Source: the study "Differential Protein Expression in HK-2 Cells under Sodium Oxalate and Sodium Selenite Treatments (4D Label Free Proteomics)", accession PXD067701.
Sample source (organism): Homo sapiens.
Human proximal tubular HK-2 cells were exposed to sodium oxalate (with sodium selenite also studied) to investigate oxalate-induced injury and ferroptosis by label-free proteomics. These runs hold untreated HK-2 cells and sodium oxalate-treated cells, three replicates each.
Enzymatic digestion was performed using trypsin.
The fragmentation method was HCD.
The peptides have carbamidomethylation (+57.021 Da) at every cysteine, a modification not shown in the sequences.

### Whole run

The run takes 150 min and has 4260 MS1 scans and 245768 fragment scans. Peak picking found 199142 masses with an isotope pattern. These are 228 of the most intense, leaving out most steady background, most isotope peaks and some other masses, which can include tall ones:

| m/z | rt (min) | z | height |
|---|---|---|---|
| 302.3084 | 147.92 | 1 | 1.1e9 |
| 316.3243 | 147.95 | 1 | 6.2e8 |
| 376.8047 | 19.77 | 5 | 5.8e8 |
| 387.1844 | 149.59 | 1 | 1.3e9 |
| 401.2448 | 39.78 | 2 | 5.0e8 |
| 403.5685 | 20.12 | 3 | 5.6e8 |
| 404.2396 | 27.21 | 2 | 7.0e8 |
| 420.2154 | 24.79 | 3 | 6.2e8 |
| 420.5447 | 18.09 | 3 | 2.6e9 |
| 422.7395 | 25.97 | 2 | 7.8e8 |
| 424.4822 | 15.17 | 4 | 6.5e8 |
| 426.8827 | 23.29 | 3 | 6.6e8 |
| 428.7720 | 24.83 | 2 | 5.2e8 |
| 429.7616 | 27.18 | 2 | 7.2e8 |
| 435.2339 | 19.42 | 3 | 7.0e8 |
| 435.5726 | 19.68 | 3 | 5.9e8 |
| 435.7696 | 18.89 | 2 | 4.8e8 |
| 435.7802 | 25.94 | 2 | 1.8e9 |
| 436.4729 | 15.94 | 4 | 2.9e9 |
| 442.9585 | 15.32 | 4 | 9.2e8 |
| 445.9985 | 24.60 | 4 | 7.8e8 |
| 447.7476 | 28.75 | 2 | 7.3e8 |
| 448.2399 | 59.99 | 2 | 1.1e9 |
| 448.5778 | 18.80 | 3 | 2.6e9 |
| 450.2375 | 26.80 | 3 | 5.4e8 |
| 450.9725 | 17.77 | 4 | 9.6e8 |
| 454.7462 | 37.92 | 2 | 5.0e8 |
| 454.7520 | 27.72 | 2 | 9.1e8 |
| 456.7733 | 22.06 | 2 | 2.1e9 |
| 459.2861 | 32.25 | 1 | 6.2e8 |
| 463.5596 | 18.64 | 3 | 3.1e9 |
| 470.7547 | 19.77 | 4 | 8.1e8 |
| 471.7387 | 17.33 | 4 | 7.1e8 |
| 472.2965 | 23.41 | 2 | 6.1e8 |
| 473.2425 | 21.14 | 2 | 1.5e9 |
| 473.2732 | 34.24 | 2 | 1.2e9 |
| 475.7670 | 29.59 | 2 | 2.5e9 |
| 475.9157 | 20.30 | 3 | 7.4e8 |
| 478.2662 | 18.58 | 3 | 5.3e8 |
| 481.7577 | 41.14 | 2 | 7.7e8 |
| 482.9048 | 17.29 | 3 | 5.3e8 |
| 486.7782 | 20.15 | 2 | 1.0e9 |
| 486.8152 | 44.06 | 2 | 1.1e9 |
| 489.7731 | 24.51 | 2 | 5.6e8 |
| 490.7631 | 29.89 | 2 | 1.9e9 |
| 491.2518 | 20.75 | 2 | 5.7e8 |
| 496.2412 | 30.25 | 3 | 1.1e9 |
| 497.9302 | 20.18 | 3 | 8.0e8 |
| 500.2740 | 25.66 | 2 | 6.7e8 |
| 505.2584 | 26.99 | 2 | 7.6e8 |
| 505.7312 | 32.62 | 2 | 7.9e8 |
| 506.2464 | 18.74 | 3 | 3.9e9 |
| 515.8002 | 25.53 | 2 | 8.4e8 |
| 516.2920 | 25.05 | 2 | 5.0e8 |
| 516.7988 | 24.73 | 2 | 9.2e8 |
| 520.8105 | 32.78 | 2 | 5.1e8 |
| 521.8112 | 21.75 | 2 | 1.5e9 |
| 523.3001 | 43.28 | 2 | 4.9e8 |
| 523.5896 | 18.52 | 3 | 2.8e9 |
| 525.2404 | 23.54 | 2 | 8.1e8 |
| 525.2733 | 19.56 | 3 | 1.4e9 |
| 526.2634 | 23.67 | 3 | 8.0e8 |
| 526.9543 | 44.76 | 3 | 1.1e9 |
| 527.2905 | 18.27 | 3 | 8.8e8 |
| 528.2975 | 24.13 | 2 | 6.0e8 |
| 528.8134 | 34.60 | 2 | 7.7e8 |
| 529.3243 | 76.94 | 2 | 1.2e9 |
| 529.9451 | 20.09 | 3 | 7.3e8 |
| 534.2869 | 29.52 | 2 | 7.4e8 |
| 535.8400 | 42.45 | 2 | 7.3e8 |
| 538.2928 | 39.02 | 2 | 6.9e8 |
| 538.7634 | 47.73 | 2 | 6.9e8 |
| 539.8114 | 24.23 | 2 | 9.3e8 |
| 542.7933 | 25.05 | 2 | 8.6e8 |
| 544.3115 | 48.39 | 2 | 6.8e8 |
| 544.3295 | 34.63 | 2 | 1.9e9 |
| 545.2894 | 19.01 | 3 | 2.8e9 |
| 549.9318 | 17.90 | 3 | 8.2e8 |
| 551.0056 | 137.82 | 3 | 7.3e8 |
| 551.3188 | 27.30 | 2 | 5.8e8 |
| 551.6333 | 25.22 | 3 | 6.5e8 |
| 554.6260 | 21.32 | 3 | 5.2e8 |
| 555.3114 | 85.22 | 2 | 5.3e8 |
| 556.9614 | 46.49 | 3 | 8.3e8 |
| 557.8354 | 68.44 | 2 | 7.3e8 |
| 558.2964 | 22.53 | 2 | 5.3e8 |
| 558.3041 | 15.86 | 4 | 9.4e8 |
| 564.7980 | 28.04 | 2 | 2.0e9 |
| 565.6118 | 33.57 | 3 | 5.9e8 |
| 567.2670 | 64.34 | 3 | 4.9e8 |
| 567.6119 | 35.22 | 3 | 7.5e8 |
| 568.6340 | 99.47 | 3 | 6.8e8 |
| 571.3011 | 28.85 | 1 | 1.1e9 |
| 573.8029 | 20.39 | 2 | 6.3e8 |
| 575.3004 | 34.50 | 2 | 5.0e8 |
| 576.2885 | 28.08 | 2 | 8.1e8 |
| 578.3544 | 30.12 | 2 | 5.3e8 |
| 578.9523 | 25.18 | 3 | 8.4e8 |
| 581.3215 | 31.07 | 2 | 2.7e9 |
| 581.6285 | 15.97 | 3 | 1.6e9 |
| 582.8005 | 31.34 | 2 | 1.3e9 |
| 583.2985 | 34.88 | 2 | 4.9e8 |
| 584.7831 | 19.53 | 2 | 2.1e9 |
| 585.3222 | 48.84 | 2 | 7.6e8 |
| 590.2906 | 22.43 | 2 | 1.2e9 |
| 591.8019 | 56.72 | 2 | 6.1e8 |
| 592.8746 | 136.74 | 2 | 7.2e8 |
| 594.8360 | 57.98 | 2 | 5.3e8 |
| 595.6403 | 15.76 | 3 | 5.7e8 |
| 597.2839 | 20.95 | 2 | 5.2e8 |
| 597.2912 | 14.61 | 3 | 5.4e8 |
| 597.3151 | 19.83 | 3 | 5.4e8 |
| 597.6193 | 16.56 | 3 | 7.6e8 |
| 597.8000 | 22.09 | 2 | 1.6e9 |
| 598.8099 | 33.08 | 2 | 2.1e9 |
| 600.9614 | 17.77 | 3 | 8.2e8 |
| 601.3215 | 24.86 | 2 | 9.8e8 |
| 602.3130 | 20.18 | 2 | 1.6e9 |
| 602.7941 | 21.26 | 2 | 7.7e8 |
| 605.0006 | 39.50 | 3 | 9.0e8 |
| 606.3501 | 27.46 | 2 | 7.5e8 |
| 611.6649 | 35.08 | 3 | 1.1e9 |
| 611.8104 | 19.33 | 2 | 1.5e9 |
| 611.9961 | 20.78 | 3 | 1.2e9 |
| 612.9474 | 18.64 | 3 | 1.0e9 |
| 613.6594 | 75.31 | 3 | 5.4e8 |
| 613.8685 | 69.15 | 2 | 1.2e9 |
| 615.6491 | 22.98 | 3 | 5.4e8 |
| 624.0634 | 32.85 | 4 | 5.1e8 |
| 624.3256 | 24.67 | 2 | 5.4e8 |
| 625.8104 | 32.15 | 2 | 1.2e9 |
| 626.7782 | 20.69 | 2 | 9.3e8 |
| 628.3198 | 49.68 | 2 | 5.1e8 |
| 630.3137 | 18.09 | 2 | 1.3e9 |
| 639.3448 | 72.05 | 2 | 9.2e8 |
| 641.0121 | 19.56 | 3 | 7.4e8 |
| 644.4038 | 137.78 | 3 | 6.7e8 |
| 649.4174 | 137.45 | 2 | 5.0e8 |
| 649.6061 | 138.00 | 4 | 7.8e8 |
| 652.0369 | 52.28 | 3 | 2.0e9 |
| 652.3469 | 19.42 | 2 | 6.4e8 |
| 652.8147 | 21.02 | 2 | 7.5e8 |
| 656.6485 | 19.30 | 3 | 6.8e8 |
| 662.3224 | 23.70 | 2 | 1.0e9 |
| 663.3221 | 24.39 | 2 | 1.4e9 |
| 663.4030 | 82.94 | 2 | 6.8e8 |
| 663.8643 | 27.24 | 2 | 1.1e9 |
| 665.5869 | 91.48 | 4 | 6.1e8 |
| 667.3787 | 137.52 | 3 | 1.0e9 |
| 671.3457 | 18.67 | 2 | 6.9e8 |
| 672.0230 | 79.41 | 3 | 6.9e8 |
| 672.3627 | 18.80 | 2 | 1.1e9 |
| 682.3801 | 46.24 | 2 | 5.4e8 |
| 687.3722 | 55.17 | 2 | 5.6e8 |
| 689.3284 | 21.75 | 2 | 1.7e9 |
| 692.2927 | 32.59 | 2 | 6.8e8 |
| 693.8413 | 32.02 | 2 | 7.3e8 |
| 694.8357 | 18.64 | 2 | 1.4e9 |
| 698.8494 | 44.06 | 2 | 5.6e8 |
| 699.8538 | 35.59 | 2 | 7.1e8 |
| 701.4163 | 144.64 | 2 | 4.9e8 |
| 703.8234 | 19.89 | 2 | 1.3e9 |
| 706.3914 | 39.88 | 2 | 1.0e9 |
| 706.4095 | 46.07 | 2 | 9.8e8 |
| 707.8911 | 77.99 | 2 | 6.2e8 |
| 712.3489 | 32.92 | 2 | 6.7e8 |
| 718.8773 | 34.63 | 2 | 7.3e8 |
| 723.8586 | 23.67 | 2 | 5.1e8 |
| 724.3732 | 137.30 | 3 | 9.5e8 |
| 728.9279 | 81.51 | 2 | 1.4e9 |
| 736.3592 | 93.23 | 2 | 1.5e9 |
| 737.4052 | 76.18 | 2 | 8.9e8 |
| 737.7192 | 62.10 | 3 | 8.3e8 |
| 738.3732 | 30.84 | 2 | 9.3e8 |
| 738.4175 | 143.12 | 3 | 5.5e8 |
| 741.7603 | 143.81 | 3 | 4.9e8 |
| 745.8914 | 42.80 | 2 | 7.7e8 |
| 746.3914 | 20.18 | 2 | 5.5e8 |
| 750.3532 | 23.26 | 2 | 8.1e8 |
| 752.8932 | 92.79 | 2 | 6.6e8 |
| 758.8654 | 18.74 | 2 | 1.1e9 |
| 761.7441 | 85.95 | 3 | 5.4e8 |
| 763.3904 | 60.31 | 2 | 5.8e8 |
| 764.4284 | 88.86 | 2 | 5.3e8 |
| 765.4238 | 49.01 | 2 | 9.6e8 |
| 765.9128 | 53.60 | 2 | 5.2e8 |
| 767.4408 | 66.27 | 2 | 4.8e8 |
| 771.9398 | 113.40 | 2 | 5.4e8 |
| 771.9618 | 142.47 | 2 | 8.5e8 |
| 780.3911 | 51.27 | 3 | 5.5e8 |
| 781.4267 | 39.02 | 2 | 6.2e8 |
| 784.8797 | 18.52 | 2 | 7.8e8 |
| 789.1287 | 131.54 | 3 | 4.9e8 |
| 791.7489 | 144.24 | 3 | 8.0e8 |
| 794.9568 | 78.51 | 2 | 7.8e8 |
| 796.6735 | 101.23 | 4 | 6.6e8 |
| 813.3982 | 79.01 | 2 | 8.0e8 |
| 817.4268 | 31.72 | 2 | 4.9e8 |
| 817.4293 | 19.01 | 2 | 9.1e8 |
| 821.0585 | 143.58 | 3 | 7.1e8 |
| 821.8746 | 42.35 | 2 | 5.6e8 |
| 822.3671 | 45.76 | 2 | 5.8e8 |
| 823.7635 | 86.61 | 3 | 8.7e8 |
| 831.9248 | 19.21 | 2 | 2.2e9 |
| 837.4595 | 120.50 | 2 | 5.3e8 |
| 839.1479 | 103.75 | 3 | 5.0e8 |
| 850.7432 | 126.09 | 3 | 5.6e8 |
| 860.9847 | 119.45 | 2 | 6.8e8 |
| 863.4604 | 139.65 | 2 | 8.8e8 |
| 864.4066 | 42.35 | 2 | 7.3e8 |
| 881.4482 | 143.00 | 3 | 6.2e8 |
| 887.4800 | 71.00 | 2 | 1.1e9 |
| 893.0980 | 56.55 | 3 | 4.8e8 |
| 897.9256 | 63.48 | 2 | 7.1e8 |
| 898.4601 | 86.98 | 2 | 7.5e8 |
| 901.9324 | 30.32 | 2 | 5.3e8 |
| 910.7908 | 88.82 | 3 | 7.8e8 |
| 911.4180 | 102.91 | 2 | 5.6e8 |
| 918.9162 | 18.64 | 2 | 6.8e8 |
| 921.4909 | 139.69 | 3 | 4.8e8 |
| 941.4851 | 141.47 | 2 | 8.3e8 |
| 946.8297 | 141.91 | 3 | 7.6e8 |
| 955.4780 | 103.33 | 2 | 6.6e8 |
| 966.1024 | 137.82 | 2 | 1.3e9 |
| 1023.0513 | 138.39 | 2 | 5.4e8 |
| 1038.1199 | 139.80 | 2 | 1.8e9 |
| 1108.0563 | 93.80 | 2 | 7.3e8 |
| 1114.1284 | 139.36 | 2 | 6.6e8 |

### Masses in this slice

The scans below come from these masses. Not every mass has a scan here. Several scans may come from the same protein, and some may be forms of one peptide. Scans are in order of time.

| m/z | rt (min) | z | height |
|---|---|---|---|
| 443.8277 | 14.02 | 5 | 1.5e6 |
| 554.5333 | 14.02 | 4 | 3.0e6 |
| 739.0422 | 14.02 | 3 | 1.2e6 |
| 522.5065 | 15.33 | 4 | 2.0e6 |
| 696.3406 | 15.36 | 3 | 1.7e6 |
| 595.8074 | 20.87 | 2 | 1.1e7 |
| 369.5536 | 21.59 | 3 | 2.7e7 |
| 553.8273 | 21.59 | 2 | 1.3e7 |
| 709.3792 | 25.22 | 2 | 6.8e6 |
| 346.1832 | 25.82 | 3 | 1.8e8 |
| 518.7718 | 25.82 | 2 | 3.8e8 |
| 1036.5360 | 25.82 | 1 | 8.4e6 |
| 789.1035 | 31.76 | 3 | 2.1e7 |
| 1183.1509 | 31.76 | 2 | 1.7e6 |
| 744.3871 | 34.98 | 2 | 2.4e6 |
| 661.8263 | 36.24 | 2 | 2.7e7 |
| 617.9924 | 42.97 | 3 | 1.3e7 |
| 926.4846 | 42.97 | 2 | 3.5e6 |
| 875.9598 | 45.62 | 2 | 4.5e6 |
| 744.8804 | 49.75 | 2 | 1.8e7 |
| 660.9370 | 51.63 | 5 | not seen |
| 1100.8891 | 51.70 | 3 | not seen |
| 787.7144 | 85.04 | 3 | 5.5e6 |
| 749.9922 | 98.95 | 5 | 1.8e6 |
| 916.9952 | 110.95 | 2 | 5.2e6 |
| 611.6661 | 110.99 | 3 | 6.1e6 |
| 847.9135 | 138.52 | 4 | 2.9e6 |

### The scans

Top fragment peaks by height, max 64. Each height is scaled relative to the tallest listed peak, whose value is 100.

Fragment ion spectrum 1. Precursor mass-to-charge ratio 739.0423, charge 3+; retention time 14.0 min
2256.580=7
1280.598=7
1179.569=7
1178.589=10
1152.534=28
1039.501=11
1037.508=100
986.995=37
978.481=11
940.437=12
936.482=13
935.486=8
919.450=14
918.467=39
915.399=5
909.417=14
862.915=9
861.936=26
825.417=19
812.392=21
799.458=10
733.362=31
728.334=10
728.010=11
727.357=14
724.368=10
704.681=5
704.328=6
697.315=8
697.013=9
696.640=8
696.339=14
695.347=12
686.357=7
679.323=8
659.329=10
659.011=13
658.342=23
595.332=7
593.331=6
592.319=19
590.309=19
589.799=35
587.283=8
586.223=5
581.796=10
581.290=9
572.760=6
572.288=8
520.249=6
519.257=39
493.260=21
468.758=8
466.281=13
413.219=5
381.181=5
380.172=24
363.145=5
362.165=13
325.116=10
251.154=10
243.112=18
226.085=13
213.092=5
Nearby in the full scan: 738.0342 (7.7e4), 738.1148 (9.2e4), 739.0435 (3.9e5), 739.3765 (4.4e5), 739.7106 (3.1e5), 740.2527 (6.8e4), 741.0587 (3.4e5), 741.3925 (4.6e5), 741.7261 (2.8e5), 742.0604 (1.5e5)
What each peak is: 466.281: y3, 595.332: y4, 724.368: y5, 825.417: y6, 413.219: y6++, 940.437: y7, 1037.508: y8, 519.257: y8++, 1152.534: y9, 1280.598: y10, 812.392: y13++, 861.936: y14++, 918.467: y15++, 986.995: y16++, 243.112: b2, 380.172: b3, 493.260: b4, 592.319: b5, 935.486: b8, 1178.589: b10, 589.799: b10++, 696.339: y11-NH3++, 978.481: y16-NH3++, 226.085: b2-NH3, 362.165: b3-H2O, 363.145: b3-NH3, 581.290: b10-NH3++, 733.362: prec-NH3+++, 251.154: internal-HL, 581.796: b10-NH3++ 13C
Top candidate: NQHLVSQQKDPDTEEYRK
Confidence in the match: high, 99%
From: Nucleoprotein TPR (TPR, P12270)

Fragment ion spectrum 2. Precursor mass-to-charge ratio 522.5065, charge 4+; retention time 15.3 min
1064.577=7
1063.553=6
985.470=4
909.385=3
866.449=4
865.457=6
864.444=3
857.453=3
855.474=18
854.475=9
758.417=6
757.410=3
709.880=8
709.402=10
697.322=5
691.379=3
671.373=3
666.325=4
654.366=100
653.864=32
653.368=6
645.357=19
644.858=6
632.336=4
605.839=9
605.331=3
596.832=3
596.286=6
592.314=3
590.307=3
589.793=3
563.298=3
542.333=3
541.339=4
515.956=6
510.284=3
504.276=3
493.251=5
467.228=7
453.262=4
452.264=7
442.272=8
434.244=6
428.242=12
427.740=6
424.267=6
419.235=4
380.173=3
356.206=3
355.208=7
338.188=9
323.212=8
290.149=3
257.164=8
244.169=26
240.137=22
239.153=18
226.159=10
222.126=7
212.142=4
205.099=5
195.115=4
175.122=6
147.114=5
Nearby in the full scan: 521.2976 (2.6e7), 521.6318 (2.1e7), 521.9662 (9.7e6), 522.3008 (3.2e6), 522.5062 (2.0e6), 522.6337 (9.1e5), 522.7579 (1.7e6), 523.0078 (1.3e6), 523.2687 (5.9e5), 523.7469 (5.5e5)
Compared with scan 1, this peptide measures about 128.11 Da lighter. The peaks in common include scan 1's b3, b4, b5 and b10++. Moved by the same mass: that scan's y4 to 467.228 (y3 here), y6 to 697.322 (y5 here), y8 to 909.385 (y7 here).
What each peak is: 175.122: y1, 338.188: y2, 467.228: y3, 697.322: y5, 909.385: y7, 380.173: b3, 493.251: b4, 592.314: b5, 1063.553: b9, 589.793: b10++
Top candidate: NQHLVSQQKDPDTEEYR
Confidence in the match: fairly high, 90%
From: Nucleoprotein TPR (TPR, P12270)

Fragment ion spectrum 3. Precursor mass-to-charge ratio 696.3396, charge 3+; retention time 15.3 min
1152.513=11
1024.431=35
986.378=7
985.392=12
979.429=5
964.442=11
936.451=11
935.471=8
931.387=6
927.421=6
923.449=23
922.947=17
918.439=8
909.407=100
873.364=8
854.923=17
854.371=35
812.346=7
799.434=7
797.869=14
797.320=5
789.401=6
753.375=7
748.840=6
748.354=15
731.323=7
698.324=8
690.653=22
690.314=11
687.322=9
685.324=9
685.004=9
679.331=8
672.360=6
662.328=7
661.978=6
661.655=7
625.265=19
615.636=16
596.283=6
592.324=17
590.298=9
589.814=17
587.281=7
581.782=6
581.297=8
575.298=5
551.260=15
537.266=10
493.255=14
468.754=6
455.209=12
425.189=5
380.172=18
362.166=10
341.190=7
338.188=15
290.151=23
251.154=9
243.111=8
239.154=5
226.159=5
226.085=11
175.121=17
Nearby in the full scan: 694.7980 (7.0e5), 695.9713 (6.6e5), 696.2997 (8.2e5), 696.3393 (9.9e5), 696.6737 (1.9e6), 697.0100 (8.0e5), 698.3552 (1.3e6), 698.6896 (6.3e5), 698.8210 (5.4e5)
Same neutral mass as scan 2, at another charge and at about the same time. Shared peaks include scan 2's b3, b4, b5, y1 and y2.
What each peak is: 175.121: y1, 338.188: y2, 596.283: y4, 812.346: y6, 909.407: y7, 455.209: y7++, 1024.431: y8, 1152.513: y9, 748.354: y12++, 797.869: y13++, 922.947: y15++, 615.636: y15+++, 243.111: b2, 380.172: b3, 493.255: b4, 592.324: b5, 935.471: b8, 589.814: b10++, 226.085: b2-NH3, 362.166: b3-H2O, 575.298: b5-NH3, 662.328: b6-NH3, 789.401: b7-H2O, 918.439: b8-NH3, 581.297: b10-NH3++, 687.322: b12-NH3++, 690.653: prec-NH3+++, 251.154: internal-HL, 923.449: y15++ 13C
Top candidate: NQHLVSQQKDPDTEEYR
Confidence in the match: high, 99%
From: Nucleoprotein TPR (TPR, P12270)

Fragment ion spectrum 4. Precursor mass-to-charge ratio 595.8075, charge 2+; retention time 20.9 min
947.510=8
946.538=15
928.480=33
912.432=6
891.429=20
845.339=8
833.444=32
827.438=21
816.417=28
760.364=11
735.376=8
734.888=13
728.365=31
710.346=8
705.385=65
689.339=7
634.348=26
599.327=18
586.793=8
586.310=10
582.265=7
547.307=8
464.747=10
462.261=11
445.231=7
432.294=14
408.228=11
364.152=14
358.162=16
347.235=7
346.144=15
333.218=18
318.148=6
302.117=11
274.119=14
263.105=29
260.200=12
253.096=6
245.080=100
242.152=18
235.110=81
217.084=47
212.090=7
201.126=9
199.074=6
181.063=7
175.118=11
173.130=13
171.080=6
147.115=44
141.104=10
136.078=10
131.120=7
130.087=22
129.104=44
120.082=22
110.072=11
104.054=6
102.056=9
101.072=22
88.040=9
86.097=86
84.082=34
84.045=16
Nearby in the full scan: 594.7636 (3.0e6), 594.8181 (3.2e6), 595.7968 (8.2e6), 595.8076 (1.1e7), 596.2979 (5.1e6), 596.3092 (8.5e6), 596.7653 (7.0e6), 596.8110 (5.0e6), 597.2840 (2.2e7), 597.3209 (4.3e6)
What each peak is: 147.115: y1, 333.218: y3, 634.348: y6, 705.385: y7, 833.444: y8, 946.538: y9, 245.080: b2, 358.162: b3, 129.104: y1-H2O, 130.087: y1-NH3, 816.417: y8-NH3, 88.040: a1, 217.084: a2, 586.793: prec-H2O++, 242.152: internal-LQ, 84.045: imm. E-H2O, 84.082: imm. K-NH3, 86.097: imm. L/I, 101.072: imm. Q, 102.056: imm. E
Top candidate: DELQASDVSVK
Confidence in the match: high, 99%
From: Nucleoprotein TPR (TPR, P12270)

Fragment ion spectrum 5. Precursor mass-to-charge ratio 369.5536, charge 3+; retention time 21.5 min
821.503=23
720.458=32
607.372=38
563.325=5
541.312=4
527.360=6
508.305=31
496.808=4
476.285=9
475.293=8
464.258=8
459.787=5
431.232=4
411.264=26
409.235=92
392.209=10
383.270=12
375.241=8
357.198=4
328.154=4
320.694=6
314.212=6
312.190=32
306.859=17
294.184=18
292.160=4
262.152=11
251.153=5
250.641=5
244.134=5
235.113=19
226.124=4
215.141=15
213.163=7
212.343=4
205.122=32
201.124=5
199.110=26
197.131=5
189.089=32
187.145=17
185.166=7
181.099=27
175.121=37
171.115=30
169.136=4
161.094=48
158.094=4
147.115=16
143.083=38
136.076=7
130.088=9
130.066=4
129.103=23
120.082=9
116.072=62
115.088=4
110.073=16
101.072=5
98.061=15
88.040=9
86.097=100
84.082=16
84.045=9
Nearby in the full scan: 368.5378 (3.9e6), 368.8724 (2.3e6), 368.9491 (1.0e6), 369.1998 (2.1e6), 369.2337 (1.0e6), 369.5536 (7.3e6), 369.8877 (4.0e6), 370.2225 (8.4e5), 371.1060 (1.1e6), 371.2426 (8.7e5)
What each peak is: 175.121: y1, 409.235: y3, 205.122: y3++, 508.305: y4, 607.372: y5, 720.458: y6, 821.503: y7, 411.264: y7++, 459.787: y8++, 306.859: y8+++, 189.089: b2, 158.094: y1-NH3, 392.209: y3-NH3, 161.094: a2, 169.136: internal-VP-CO, 171.115: internal-TP-CO, 181.099: internal-TP-H2O, 185.166: internal-LV-CO, 187.145: internal-TL-CO, 197.131: internal-VP, 199.110: internal-TP, 213.163: internal-LV, 215.141: internal-TL, 314.212: internal-TLV, 86.097: imm. L/I, 110.073: imm. H
Top candidate: STPTLVVPHR
Confidence in the match: high, 99%
From: Nucleoprotein TPR (TPR, P12270)

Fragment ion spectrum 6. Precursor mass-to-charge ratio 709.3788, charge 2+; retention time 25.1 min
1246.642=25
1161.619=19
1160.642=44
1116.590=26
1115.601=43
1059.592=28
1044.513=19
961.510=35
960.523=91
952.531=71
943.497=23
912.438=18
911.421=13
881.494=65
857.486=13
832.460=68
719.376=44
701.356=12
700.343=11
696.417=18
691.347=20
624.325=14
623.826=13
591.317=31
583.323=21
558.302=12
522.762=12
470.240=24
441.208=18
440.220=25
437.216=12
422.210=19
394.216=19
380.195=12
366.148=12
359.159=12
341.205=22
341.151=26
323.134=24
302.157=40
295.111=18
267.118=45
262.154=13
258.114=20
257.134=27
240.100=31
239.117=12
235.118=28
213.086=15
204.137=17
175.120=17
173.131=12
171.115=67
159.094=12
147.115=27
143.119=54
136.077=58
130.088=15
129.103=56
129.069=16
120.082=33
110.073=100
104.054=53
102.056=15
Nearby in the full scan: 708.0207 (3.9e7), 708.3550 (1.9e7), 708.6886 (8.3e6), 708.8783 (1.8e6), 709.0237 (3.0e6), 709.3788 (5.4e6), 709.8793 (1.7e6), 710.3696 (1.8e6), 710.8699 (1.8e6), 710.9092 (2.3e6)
What each peak is: 175.120: y1, 262.154: y2, 591.317: y5, 719.376: y6, 832.460: y7, 960.523: y8, 1059.592: y9, 1160.642: y10, 258.114: b2, 359.159: b3, 943.497: y8-NH3, 240.100: b2-H2O, 341.151: b3-H2O, 440.220: b4-H2O, 441.208: b4-NH3, 102.056: a1
Top candidate: EQTVQLQSELSR
Confidence in the match: high, 99%
From: Nucleoprotein TPR (TPR, P12270)

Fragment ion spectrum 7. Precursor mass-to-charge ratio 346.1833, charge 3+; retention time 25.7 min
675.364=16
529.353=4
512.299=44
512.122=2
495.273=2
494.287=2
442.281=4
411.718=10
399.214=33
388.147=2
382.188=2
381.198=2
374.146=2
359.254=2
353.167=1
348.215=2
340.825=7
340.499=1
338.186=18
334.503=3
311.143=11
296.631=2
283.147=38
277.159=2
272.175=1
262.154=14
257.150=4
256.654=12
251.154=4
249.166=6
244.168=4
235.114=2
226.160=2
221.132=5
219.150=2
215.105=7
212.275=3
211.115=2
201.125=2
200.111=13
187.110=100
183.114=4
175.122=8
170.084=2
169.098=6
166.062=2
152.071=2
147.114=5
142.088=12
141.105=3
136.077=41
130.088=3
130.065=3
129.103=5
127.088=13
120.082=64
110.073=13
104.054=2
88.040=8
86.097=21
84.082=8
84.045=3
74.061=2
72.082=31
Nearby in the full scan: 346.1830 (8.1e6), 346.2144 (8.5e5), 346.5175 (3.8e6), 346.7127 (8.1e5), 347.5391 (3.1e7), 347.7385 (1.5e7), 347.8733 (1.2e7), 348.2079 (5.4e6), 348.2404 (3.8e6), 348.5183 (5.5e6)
What each peak is: 175.122: y1, 262.154: y2, 399.214: y3, 200.111: y3++, 512.299: y4, 256.654: y4++, 675.364: y5, 338.186: y5++, 411.718: y6++, 215.105: b2, 382.188: y3-NH3, 494.287: y4-H2O, 495.273: y4-NH3, 88.040: a1, 187.110: a2, 251.154: internal-LH, 277.159: internal-YL, 283.147: internal-FY-CO, 311.143: internal-FY, 72.082: imm. V, 86.097: imm. L/I, 110.073: imm. H, 120.082: imm. F, 136.077: imm. Y
Top candidate: DVFYLHSR
Confidence in the match: high, 99%
From: ATP synthase F(1) complex subunit alpha, mitochondrial (ATP5F1A, P25705)

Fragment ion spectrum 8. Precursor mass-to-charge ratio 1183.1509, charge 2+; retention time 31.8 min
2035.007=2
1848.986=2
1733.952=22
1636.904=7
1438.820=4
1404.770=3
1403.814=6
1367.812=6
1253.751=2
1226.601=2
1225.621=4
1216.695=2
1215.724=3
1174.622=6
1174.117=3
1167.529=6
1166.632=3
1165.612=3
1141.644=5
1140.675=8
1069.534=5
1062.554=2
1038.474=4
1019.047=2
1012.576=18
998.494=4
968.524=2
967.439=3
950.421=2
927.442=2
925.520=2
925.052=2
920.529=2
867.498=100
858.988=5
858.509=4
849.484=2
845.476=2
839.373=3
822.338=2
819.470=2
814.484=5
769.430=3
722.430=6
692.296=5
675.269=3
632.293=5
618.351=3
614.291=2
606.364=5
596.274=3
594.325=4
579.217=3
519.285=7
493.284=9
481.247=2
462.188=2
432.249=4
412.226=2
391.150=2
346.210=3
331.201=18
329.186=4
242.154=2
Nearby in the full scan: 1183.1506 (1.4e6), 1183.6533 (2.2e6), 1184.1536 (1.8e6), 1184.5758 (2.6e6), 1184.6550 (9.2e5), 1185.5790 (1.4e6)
What each peak is: 331.201: y3, 432.249: y4, 519.285: y5, 618.351: y6, 814.484: y8, 1012.576: y10, 1140.675: y11, 1253.751: y12, 1367.812: y13, 1438.820: y14, 1636.904: y16, 1733.952: y17, 867.498: y17++, 1848.986: y18, 968.524: y19++, 1019.047: y20++, 1062.554: y21++, 242.154: b3, 329.186: b4, 632.293: b7, 927.442: b10, 998.494: b11, 1225.621: b13, 858.509: y17-H2O++, 858.988: y17-NH3++, 412.226: b5-H2O, 614.291: b7-H2O, 1174.117: prec-H2O++, 1174.622: prec-NH3++, 391.150: internal-STSD, 481.247: internal-PPTAN, 594.325: internal-PPTANI
Top candidate: GIASTSDPPTANIKPTPVVSTPSK
Confidence in the match: high, 99%
From: Nucleoprotein TPR (TPR, P12270)

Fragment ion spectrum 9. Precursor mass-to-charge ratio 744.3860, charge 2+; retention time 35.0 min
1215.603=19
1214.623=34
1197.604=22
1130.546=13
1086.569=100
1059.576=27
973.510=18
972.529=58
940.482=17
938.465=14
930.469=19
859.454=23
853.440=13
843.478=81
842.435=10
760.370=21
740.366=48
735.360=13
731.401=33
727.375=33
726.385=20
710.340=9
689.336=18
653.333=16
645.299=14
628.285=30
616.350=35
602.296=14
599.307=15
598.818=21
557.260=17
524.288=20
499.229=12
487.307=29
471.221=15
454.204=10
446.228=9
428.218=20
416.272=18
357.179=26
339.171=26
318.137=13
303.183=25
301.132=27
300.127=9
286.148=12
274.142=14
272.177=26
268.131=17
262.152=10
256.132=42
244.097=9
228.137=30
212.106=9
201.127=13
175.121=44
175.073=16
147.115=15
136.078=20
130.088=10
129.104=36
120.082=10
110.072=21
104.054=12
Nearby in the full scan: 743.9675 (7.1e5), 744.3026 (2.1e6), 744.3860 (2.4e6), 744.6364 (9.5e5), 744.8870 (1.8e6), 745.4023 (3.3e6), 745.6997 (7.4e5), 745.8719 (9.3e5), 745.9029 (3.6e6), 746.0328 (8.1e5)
What each peak is: 175.121: y1, 303.183: y2, 416.272: y3, 487.307: y4, 616.350: y5, 843.478: y7, 972.529: y8, 1086.569: y9, 1214.623: y10, 175.073: b2, 274.142: b3, 645.299: b6, 286.148: y2-NH3, 726.385: y6-H2O, 727.375: y6-NH3, 1197.604: y10-NH3, 598.818: y10-H2O++, 599.307: y10-NH3++, 256.132: b3-H2O, 499.229: b5-NH3, 228.137: internal-VQ, 244.097: internal-NE, 339.171: internal-EVQ-H2O, 357.179: internal-EVQ, 428.218: internal-VQEA
Top candidate: SSVQNEVQEALQR
Confidence in the match: high, 99%
From: Nucleoprotein TPR (TPR, P12270)

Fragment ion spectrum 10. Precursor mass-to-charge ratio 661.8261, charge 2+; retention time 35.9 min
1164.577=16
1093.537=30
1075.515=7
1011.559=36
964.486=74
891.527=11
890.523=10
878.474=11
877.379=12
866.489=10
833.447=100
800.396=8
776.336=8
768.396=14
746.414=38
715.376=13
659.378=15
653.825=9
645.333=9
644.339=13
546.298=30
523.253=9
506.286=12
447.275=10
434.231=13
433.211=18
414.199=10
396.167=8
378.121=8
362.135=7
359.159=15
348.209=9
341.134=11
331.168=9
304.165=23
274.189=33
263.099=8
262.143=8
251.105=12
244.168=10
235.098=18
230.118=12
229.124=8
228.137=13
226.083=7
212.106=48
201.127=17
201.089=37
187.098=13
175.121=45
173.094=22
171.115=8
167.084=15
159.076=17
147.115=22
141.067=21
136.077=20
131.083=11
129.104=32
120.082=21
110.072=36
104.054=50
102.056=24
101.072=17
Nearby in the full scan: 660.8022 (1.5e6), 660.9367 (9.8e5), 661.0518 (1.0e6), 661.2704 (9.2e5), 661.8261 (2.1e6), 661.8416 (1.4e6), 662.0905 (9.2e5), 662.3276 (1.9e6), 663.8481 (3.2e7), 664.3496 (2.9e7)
What each peak is: 175.121: y1, 304.165: y2, 433.211: y3, 546.298: y4, 659.378: y5, 746.414: y6, 833.447: y7, 964.486: y8, 1093.537: y9, 1164.577: y10, 159.076: b2, 230.118: b3, 359.159: b4, 1075.515: y9-H2O, 141.067: b2-H2O, 212.106: b3-H2O, 131.083: a2, 331.168: a4, 173.094: internal-TA, 201.089: internal-AE, 201.127: internal-SI, 102.056: imm. E, 104.054: imm. M
Top candidate: GTAEMSSILEER
Confidence in the match: high, 99%
From: ATP synthase F(1) complex subunit alpha, mitochondrial (ATP5F1A, P25705)

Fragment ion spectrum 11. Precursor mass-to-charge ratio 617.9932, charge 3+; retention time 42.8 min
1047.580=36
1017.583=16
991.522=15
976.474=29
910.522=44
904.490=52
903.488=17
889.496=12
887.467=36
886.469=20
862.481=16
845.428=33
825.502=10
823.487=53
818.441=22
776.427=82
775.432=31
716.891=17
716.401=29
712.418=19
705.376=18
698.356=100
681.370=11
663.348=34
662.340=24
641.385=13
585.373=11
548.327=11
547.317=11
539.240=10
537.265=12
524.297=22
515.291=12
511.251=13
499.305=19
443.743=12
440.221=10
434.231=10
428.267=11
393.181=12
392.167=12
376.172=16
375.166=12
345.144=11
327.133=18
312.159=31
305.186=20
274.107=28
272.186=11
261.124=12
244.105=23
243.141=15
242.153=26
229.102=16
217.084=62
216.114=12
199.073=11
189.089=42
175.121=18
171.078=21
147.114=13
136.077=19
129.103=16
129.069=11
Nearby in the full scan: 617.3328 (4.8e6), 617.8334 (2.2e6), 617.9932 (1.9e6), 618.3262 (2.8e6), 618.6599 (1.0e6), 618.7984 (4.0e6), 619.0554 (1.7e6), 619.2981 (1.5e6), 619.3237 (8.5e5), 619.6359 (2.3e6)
What each peak is: 175.121: y1, 428.267: y4, 499.305: y5, 823.487: y8, 910.522: y9, 1047.580: y10, 524.297: y10++, 716.401: y14++, 818.441: y16++, 217.084: b2, 274.107: b3, 515.291: y10-H2O++, 199.073: b2-H2O, 189.089: a2
Top candidate: TDGFAEAIHSPQVAGVPR
Confidence in the match: high, 99%
From: Nucleoprotein TPR (TPR, P12270)

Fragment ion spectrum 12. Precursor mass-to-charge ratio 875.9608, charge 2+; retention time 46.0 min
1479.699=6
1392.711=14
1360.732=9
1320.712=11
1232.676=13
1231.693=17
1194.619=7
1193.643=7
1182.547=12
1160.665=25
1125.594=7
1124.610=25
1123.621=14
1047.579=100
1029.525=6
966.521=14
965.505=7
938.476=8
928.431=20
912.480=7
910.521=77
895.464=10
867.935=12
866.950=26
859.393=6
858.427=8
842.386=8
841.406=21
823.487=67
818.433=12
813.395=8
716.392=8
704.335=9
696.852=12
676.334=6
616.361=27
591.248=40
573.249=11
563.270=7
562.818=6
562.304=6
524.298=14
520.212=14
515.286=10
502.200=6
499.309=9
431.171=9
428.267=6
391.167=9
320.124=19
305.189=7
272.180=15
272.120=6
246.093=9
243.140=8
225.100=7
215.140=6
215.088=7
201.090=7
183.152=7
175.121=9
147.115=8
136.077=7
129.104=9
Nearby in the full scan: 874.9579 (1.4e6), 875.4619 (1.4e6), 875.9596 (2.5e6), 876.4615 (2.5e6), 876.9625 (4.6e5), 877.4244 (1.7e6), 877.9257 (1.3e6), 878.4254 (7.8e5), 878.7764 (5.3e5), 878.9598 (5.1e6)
Against scan 11, this peptide measures about 101.05 Da lighter. Recurring here: that scan's y4, y5, y8, y9, y10, y10++, y14++ and y16++.
What each peak is: 175.121: y1, 428.267: y4, 499.309: y5, 823.487: y8, 910.521: y9, 1047.579: y10, 524.298: y10++, 1160.665: y11, 1231.693: y12, 616.361: y12++, 1360.732: y13, 716.392: y14++, 818.433: y16++, 320.124: b3, 391.167: b4, 520.212: b5, 591.248: b6, 704.335: b7, 841.406: b8, 928.431: b9, 1479.699: b15, 515.286: y10-H2O++, 502.200: b5-H2O, 676.334: a7, 813.395: a8, 866.950: prec-H2O++, 201.090: internal-AE, 225.100: internal-HS
Top candidate: DGFAEAIHSPQVAGVPR
Confidence in the match: high, 99%
From: Nucleoprotein TPR (TPR, P12270)

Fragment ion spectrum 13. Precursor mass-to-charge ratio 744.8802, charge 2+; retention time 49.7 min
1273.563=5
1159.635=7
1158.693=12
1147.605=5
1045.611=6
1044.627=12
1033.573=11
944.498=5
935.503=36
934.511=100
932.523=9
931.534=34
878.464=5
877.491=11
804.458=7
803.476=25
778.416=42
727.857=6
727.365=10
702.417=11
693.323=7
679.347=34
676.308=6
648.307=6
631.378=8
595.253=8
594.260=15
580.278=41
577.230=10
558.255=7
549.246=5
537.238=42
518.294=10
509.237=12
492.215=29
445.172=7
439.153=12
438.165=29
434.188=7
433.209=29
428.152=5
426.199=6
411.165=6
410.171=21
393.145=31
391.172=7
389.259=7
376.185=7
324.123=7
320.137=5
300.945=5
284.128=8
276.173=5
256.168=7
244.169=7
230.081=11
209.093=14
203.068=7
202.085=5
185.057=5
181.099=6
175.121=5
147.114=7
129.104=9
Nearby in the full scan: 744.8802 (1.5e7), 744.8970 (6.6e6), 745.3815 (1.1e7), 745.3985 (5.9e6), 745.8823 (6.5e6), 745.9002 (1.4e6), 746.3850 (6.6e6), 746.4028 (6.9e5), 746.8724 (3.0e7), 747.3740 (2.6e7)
What each peak is: 147.114: y1, 376.185: y3, 433.209: y4, 580.278: y5, 679.347: y6, 778.416: y7, 877.491: y8, 934.511: y9, 1033.573: y10, 1147.605: y11, 129.104: y1-H2O, 209.093: b2-H2O, 324.123: b3-H2O, 438.165: b4-H2O, 439.153: b4-NH3, 537.238: b5-H2O, 594.260: b6-H2O, 693.323: b7-H2O, 202.085: internal-DN-CO, 230.081: internal-DN, 256.168: internal-VGV, 426.199: internal-PDNV
Top candidate: EPDNVGVVVFGNDK
Confidence in the match: high, 99%
From: ATP synthase F(1) complex subunit alpha, mitochondrial (ATP5F1A, P25705)

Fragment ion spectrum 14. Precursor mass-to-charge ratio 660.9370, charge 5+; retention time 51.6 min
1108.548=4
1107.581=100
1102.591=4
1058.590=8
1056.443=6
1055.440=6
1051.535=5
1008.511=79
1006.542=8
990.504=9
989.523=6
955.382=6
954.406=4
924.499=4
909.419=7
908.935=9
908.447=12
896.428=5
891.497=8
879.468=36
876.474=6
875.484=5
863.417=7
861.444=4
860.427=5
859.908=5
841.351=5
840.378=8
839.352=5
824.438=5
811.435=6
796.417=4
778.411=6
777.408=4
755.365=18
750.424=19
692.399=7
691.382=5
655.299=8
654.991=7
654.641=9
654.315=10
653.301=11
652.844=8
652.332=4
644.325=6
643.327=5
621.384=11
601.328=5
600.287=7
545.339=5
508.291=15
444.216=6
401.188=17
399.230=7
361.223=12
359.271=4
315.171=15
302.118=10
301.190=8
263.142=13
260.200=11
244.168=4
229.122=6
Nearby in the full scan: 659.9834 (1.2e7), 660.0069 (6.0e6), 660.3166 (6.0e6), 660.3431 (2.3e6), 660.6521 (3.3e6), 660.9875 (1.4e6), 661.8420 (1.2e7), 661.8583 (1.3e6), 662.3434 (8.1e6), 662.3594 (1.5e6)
What each peak is: 989.523: y8, 1102.591: y9, 601.328: y10++, 796.417: y14++, 755.365: b14++, 653.301: b12-H2O++
Top candidate: GNHVIRDEEVSSADISSSSEVISQHLVSYR
Confidence in the match: low, 60%
From: Nucleoprotein TPR (TPR, P12270), if the peptide is right

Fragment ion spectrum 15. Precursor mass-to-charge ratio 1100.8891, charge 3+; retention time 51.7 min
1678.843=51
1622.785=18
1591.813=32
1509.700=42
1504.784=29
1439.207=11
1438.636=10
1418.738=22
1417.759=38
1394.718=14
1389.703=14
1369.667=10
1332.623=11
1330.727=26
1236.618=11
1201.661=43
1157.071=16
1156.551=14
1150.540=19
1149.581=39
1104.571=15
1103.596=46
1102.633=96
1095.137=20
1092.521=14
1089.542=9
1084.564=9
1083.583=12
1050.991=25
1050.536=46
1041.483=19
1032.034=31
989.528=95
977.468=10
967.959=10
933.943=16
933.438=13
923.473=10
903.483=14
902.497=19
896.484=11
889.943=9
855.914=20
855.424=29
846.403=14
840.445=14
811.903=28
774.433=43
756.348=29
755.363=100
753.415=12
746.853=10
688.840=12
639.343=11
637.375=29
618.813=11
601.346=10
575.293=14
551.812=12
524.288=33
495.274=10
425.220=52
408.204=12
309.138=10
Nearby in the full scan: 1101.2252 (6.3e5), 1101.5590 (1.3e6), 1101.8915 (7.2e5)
What each peak is: 425.220: y3, 524.288: y4, 637.375: y5, 774.433: y6, 902.497: y7, 989.528: y8, 495.274: y8++, 1102.633: y9, 551.812: y9++, 1201.661: y10, 601.346: y10++, 1330.727: y11, 1417.759: y12, 1504.784: y13, 1591.813: y14, 1678.843: y15, 896.484: y16++, 309.138: b3, 408.204: b4, 1149.581: b10, 575.293: b10++, 1236.618: b11, 618.813: b11++, 1509.700: b14, 755.363: b14++, 1622.785: b15, 811.903: b15++, 855.424: b16++, 1156.551: b22++, 1332.623: b25++, 688.840: b13-H2O++, 746.853: b14-NH3++, 846.403: b16-H2O++, 889.943: b17-H2O++, 933.438: b18-H2O++, 933.943: b18-NH3++, 977.468: b19-NH3++, 1041.483: b20-H2O++
Top candidate: GNHVIRDEEVSSADISSSSEVISQHLVSYR
Confidence in the match: high, 99%
From: Nucleoprotein TPR (TPR, P12270)

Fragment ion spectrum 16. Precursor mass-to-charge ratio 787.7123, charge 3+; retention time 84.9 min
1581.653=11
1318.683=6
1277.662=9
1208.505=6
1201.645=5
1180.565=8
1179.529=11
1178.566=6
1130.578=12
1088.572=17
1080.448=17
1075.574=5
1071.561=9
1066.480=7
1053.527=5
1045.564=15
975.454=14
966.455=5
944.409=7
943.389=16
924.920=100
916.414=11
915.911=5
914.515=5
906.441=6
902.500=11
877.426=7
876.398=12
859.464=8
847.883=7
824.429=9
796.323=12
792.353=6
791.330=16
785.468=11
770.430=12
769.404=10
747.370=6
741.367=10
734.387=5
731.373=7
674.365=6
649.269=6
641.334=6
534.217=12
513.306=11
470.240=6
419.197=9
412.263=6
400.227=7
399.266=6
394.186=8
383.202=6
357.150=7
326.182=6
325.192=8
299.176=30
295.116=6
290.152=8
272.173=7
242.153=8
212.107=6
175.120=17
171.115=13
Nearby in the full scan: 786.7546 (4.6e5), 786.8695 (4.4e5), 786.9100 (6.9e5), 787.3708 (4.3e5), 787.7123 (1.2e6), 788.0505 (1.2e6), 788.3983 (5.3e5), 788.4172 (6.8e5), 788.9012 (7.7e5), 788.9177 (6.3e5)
What each peak is: 175.120: y1, 290.152: y2, 419.197: y3, 534.217: y4, 796.323: y6, 943.389: y7, 1080.448: y8, 1208.505: y9, 1581.653: y13, 791.330: y13++, 847.883: y14++, 876.398: y15++, 924.920: y16++, 975.454: y17++, 171.115: b2, 299.176: b3, 412.263: b4, 513.306: b5, 915.911: y16-H2O++, 916.414: y16-NH3++, 242.153: internal-LQ, 325.192: internal-PGIG, 394.186: internal-QQH
Top candidate: GLQLTPGIGGMQQHFFDDEDR
Confidence in the match: high, 99%
From: Nucleoprotein TPR (TPR, P12270)

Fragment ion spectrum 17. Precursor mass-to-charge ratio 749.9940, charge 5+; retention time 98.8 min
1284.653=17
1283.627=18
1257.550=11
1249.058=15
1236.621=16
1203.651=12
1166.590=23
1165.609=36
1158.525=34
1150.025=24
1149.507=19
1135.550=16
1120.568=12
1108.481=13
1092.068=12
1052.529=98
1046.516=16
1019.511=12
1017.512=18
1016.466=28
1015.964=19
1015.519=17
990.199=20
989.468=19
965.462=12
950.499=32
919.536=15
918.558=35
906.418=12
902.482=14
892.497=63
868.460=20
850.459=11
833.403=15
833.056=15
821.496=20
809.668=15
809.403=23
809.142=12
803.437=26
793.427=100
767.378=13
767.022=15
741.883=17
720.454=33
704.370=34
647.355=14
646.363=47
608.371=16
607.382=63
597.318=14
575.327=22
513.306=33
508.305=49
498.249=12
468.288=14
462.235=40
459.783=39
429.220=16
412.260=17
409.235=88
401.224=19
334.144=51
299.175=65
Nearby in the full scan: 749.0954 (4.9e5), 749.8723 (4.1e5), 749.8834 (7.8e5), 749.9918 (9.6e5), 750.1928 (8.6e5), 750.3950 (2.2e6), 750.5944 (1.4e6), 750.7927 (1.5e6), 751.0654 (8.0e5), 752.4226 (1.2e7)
Compared with scan 16, this peptide measures about 1384.82 Da heavier. Recurring here: scan 16's b3, b4 and b5.
What each peak is: 409.235: y3, 508.305: y4, 607.382: y5, 720.454: y6, 821.496: y7, 918.558: y8, 459.783: y8++, 902.482: y16++, 1017.512: y18++, 989.468: y26+++, 299.175: b3, 412.260: b4, 513.306: b5
Top candidate: GLQLTPGIGGMQQHFFDDEDRTVPSTPTLVVPHR
Confidence in the match: fairly high, 90%
From: Nucleoprotein TPR (TPR, P12270)

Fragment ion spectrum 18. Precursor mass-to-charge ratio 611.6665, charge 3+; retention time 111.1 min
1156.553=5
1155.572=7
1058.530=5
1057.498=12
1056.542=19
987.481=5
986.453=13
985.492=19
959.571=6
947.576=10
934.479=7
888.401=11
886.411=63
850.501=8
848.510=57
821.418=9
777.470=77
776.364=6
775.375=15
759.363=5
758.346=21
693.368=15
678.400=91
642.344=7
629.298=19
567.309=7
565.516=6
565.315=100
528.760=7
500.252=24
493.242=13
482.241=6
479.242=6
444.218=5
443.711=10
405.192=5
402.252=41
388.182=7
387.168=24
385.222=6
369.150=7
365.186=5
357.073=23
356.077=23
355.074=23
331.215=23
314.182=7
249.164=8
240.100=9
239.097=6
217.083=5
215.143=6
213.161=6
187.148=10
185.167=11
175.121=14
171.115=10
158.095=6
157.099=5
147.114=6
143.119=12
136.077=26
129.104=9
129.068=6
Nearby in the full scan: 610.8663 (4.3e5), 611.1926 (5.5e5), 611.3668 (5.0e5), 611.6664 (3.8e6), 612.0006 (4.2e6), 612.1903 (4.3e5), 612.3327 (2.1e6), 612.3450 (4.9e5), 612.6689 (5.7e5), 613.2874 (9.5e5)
What each peak is: 175.121: y1, 331.215: y3, 402.252: y4, 565.315: y5, 678.400: y6, 777.470: y7, 848.510: y8, 947.576: y9, 387.168: b4, 500.252: b5, 629.298: b6, 758.346: b7, 886.411: b8, 985.492: b9, 1155.572: b11, 158.095: y1-NH3, 314.182: y3-NH3, 385.222: y4-NH3, 482.241: b5-H2O, 157.099: a2, 129.068: internal-AG, 143.119: internal-VA-CO, 171.115: internal-VA, 185.167: internal-VI-CO, 213.161: internal-VI, 136.077: imm. Y
Top candidate: SPMAIEEQVAVIYAGVR
Confidence in the match: high, 98%
From: ATP synthase F(1) complex subunit alpha, mitochondrial (ATP5F1A, P25705)

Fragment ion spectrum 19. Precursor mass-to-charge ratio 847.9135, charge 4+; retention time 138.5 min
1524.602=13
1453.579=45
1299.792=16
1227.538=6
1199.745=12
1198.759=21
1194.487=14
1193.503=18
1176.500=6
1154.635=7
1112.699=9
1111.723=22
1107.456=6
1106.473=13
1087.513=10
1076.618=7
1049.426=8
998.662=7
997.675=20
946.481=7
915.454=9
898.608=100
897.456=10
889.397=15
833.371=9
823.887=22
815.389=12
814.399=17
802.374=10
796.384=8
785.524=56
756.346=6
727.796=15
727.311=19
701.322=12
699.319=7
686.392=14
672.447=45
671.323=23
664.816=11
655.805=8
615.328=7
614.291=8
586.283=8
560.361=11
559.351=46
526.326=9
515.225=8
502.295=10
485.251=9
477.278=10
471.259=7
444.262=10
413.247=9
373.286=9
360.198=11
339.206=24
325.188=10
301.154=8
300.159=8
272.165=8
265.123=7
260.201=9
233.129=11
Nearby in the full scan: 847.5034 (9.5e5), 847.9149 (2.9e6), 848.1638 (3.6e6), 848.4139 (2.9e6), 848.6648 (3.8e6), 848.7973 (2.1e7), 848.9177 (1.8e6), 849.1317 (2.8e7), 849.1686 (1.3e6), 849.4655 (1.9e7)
What each peak is: 485.251: y3, 614.291: y4, 671.323: y5, 802.374: y6, 889.397: y7, 1049.426: y8, 1193.503: y10, 1453.579: y12, 727.311: y12++, 1524.602: y13, 265.123: b2, 477.278: b4, 360.198: b3-H2O
Top candidate: YTIVVSATASDAAPLQYLAPYSGCSMGEYFR
Confidence in the match: fairly high, 90%
From: ATP synthase F(1) complex subunit alpha, mitochondrial (ATP5F1A, P25705)

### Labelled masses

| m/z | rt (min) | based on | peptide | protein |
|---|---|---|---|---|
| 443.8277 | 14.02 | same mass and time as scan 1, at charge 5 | NQHLVSQQKDPDTEEYRK | TPR |
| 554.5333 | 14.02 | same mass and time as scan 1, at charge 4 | NQHLVSQQKDPDTEEYRK | TPR |
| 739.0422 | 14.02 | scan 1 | NQHLVSQQKDPDTEEYRK | TPR |
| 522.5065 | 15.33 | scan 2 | NQHLVSQQKDPDTEEYR | TPR |
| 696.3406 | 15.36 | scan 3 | NQHLVSQQKDPDTEEYR | TPR |
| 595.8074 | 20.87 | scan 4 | DELQASDVSVK | TPR |
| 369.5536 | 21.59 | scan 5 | STPTLVVPHR | TPR |
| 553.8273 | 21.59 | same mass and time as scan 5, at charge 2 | STPTLVVPHR | TPR |
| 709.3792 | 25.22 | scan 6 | EQTVQLQSELSR | TPR |
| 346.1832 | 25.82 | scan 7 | DVFYLHSR | ATP5F1A |
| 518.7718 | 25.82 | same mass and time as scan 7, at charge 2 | DVFYLHSR | ATP5F1A |
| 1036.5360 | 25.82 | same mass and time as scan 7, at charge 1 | DVFYLHSR | ATP5F1A |
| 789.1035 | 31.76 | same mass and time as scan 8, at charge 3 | GIASTSDPPTANIKPTPVVSTPSK | TPR |
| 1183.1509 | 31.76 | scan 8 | GIASTSDPPTANIKPTPVVSTPSK | TPR |
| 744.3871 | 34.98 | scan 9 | SSVQNEVQEALQR | TPR |
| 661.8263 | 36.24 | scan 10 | GTAEMSSILEER | ATP5F1A |
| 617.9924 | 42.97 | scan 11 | TDGFAEAIHSPQVAGVPR | TPR |
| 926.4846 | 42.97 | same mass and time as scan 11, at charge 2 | TDGFAEAIHSPQVAGVPR | TPR |
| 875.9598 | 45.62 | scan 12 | DGFAEAIHSPQVAGVPR | TPR |
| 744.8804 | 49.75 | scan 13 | EPDNVGVVVFGNDK | ATP5F1A |
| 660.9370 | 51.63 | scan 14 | GNHVIRDEEVSSADISSSSEVISQHLVSYR (uncertain) | TPR, if the peptide is right |
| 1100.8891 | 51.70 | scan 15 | GNHVIRDEEVSSADISSSSEVISQHLVSYR | TPR |
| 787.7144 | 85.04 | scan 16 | GLQLTPGIGGMQQHFFDDEDR | TPR |
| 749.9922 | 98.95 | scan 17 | GLQLTPGIGGMQQHFFDDEDRTVPSTPTLVVPHR | TPR |
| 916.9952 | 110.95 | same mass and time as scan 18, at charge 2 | SPMAIEEQVAVIYAGVR | ATP5F1A |
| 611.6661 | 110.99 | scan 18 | SPMAIEEQVAVIYAGVR | ATP5F1A |
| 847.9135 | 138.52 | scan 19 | YTIVVSATASDAAPLQYLAPYSGCSMGEYFR | ATP5F1A |

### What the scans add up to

- Scans 1, 2, 3, 4, 5, 6, 8, 9, 11, 12, 15, 16 and 17: 12 peptides of Nucleoprotein TPR (TPR, P12270). These scans cover residues 167-177, 512-541, 1041-1053, 1339-1356, 1516-1527, 1657-1680 and 2112-2163 of its 2363 residues. Scan 14 may belong here too.
- Scans 7, 10, 13, 18 and 19: 5 peptides of ATP synthase F(1) complex subunit alpha, mitochondrial (ATP5F1A, P25705). These scans cover residues 47-58, 110-123, 271-301, 340-347 and 477-493 of its 553 residues.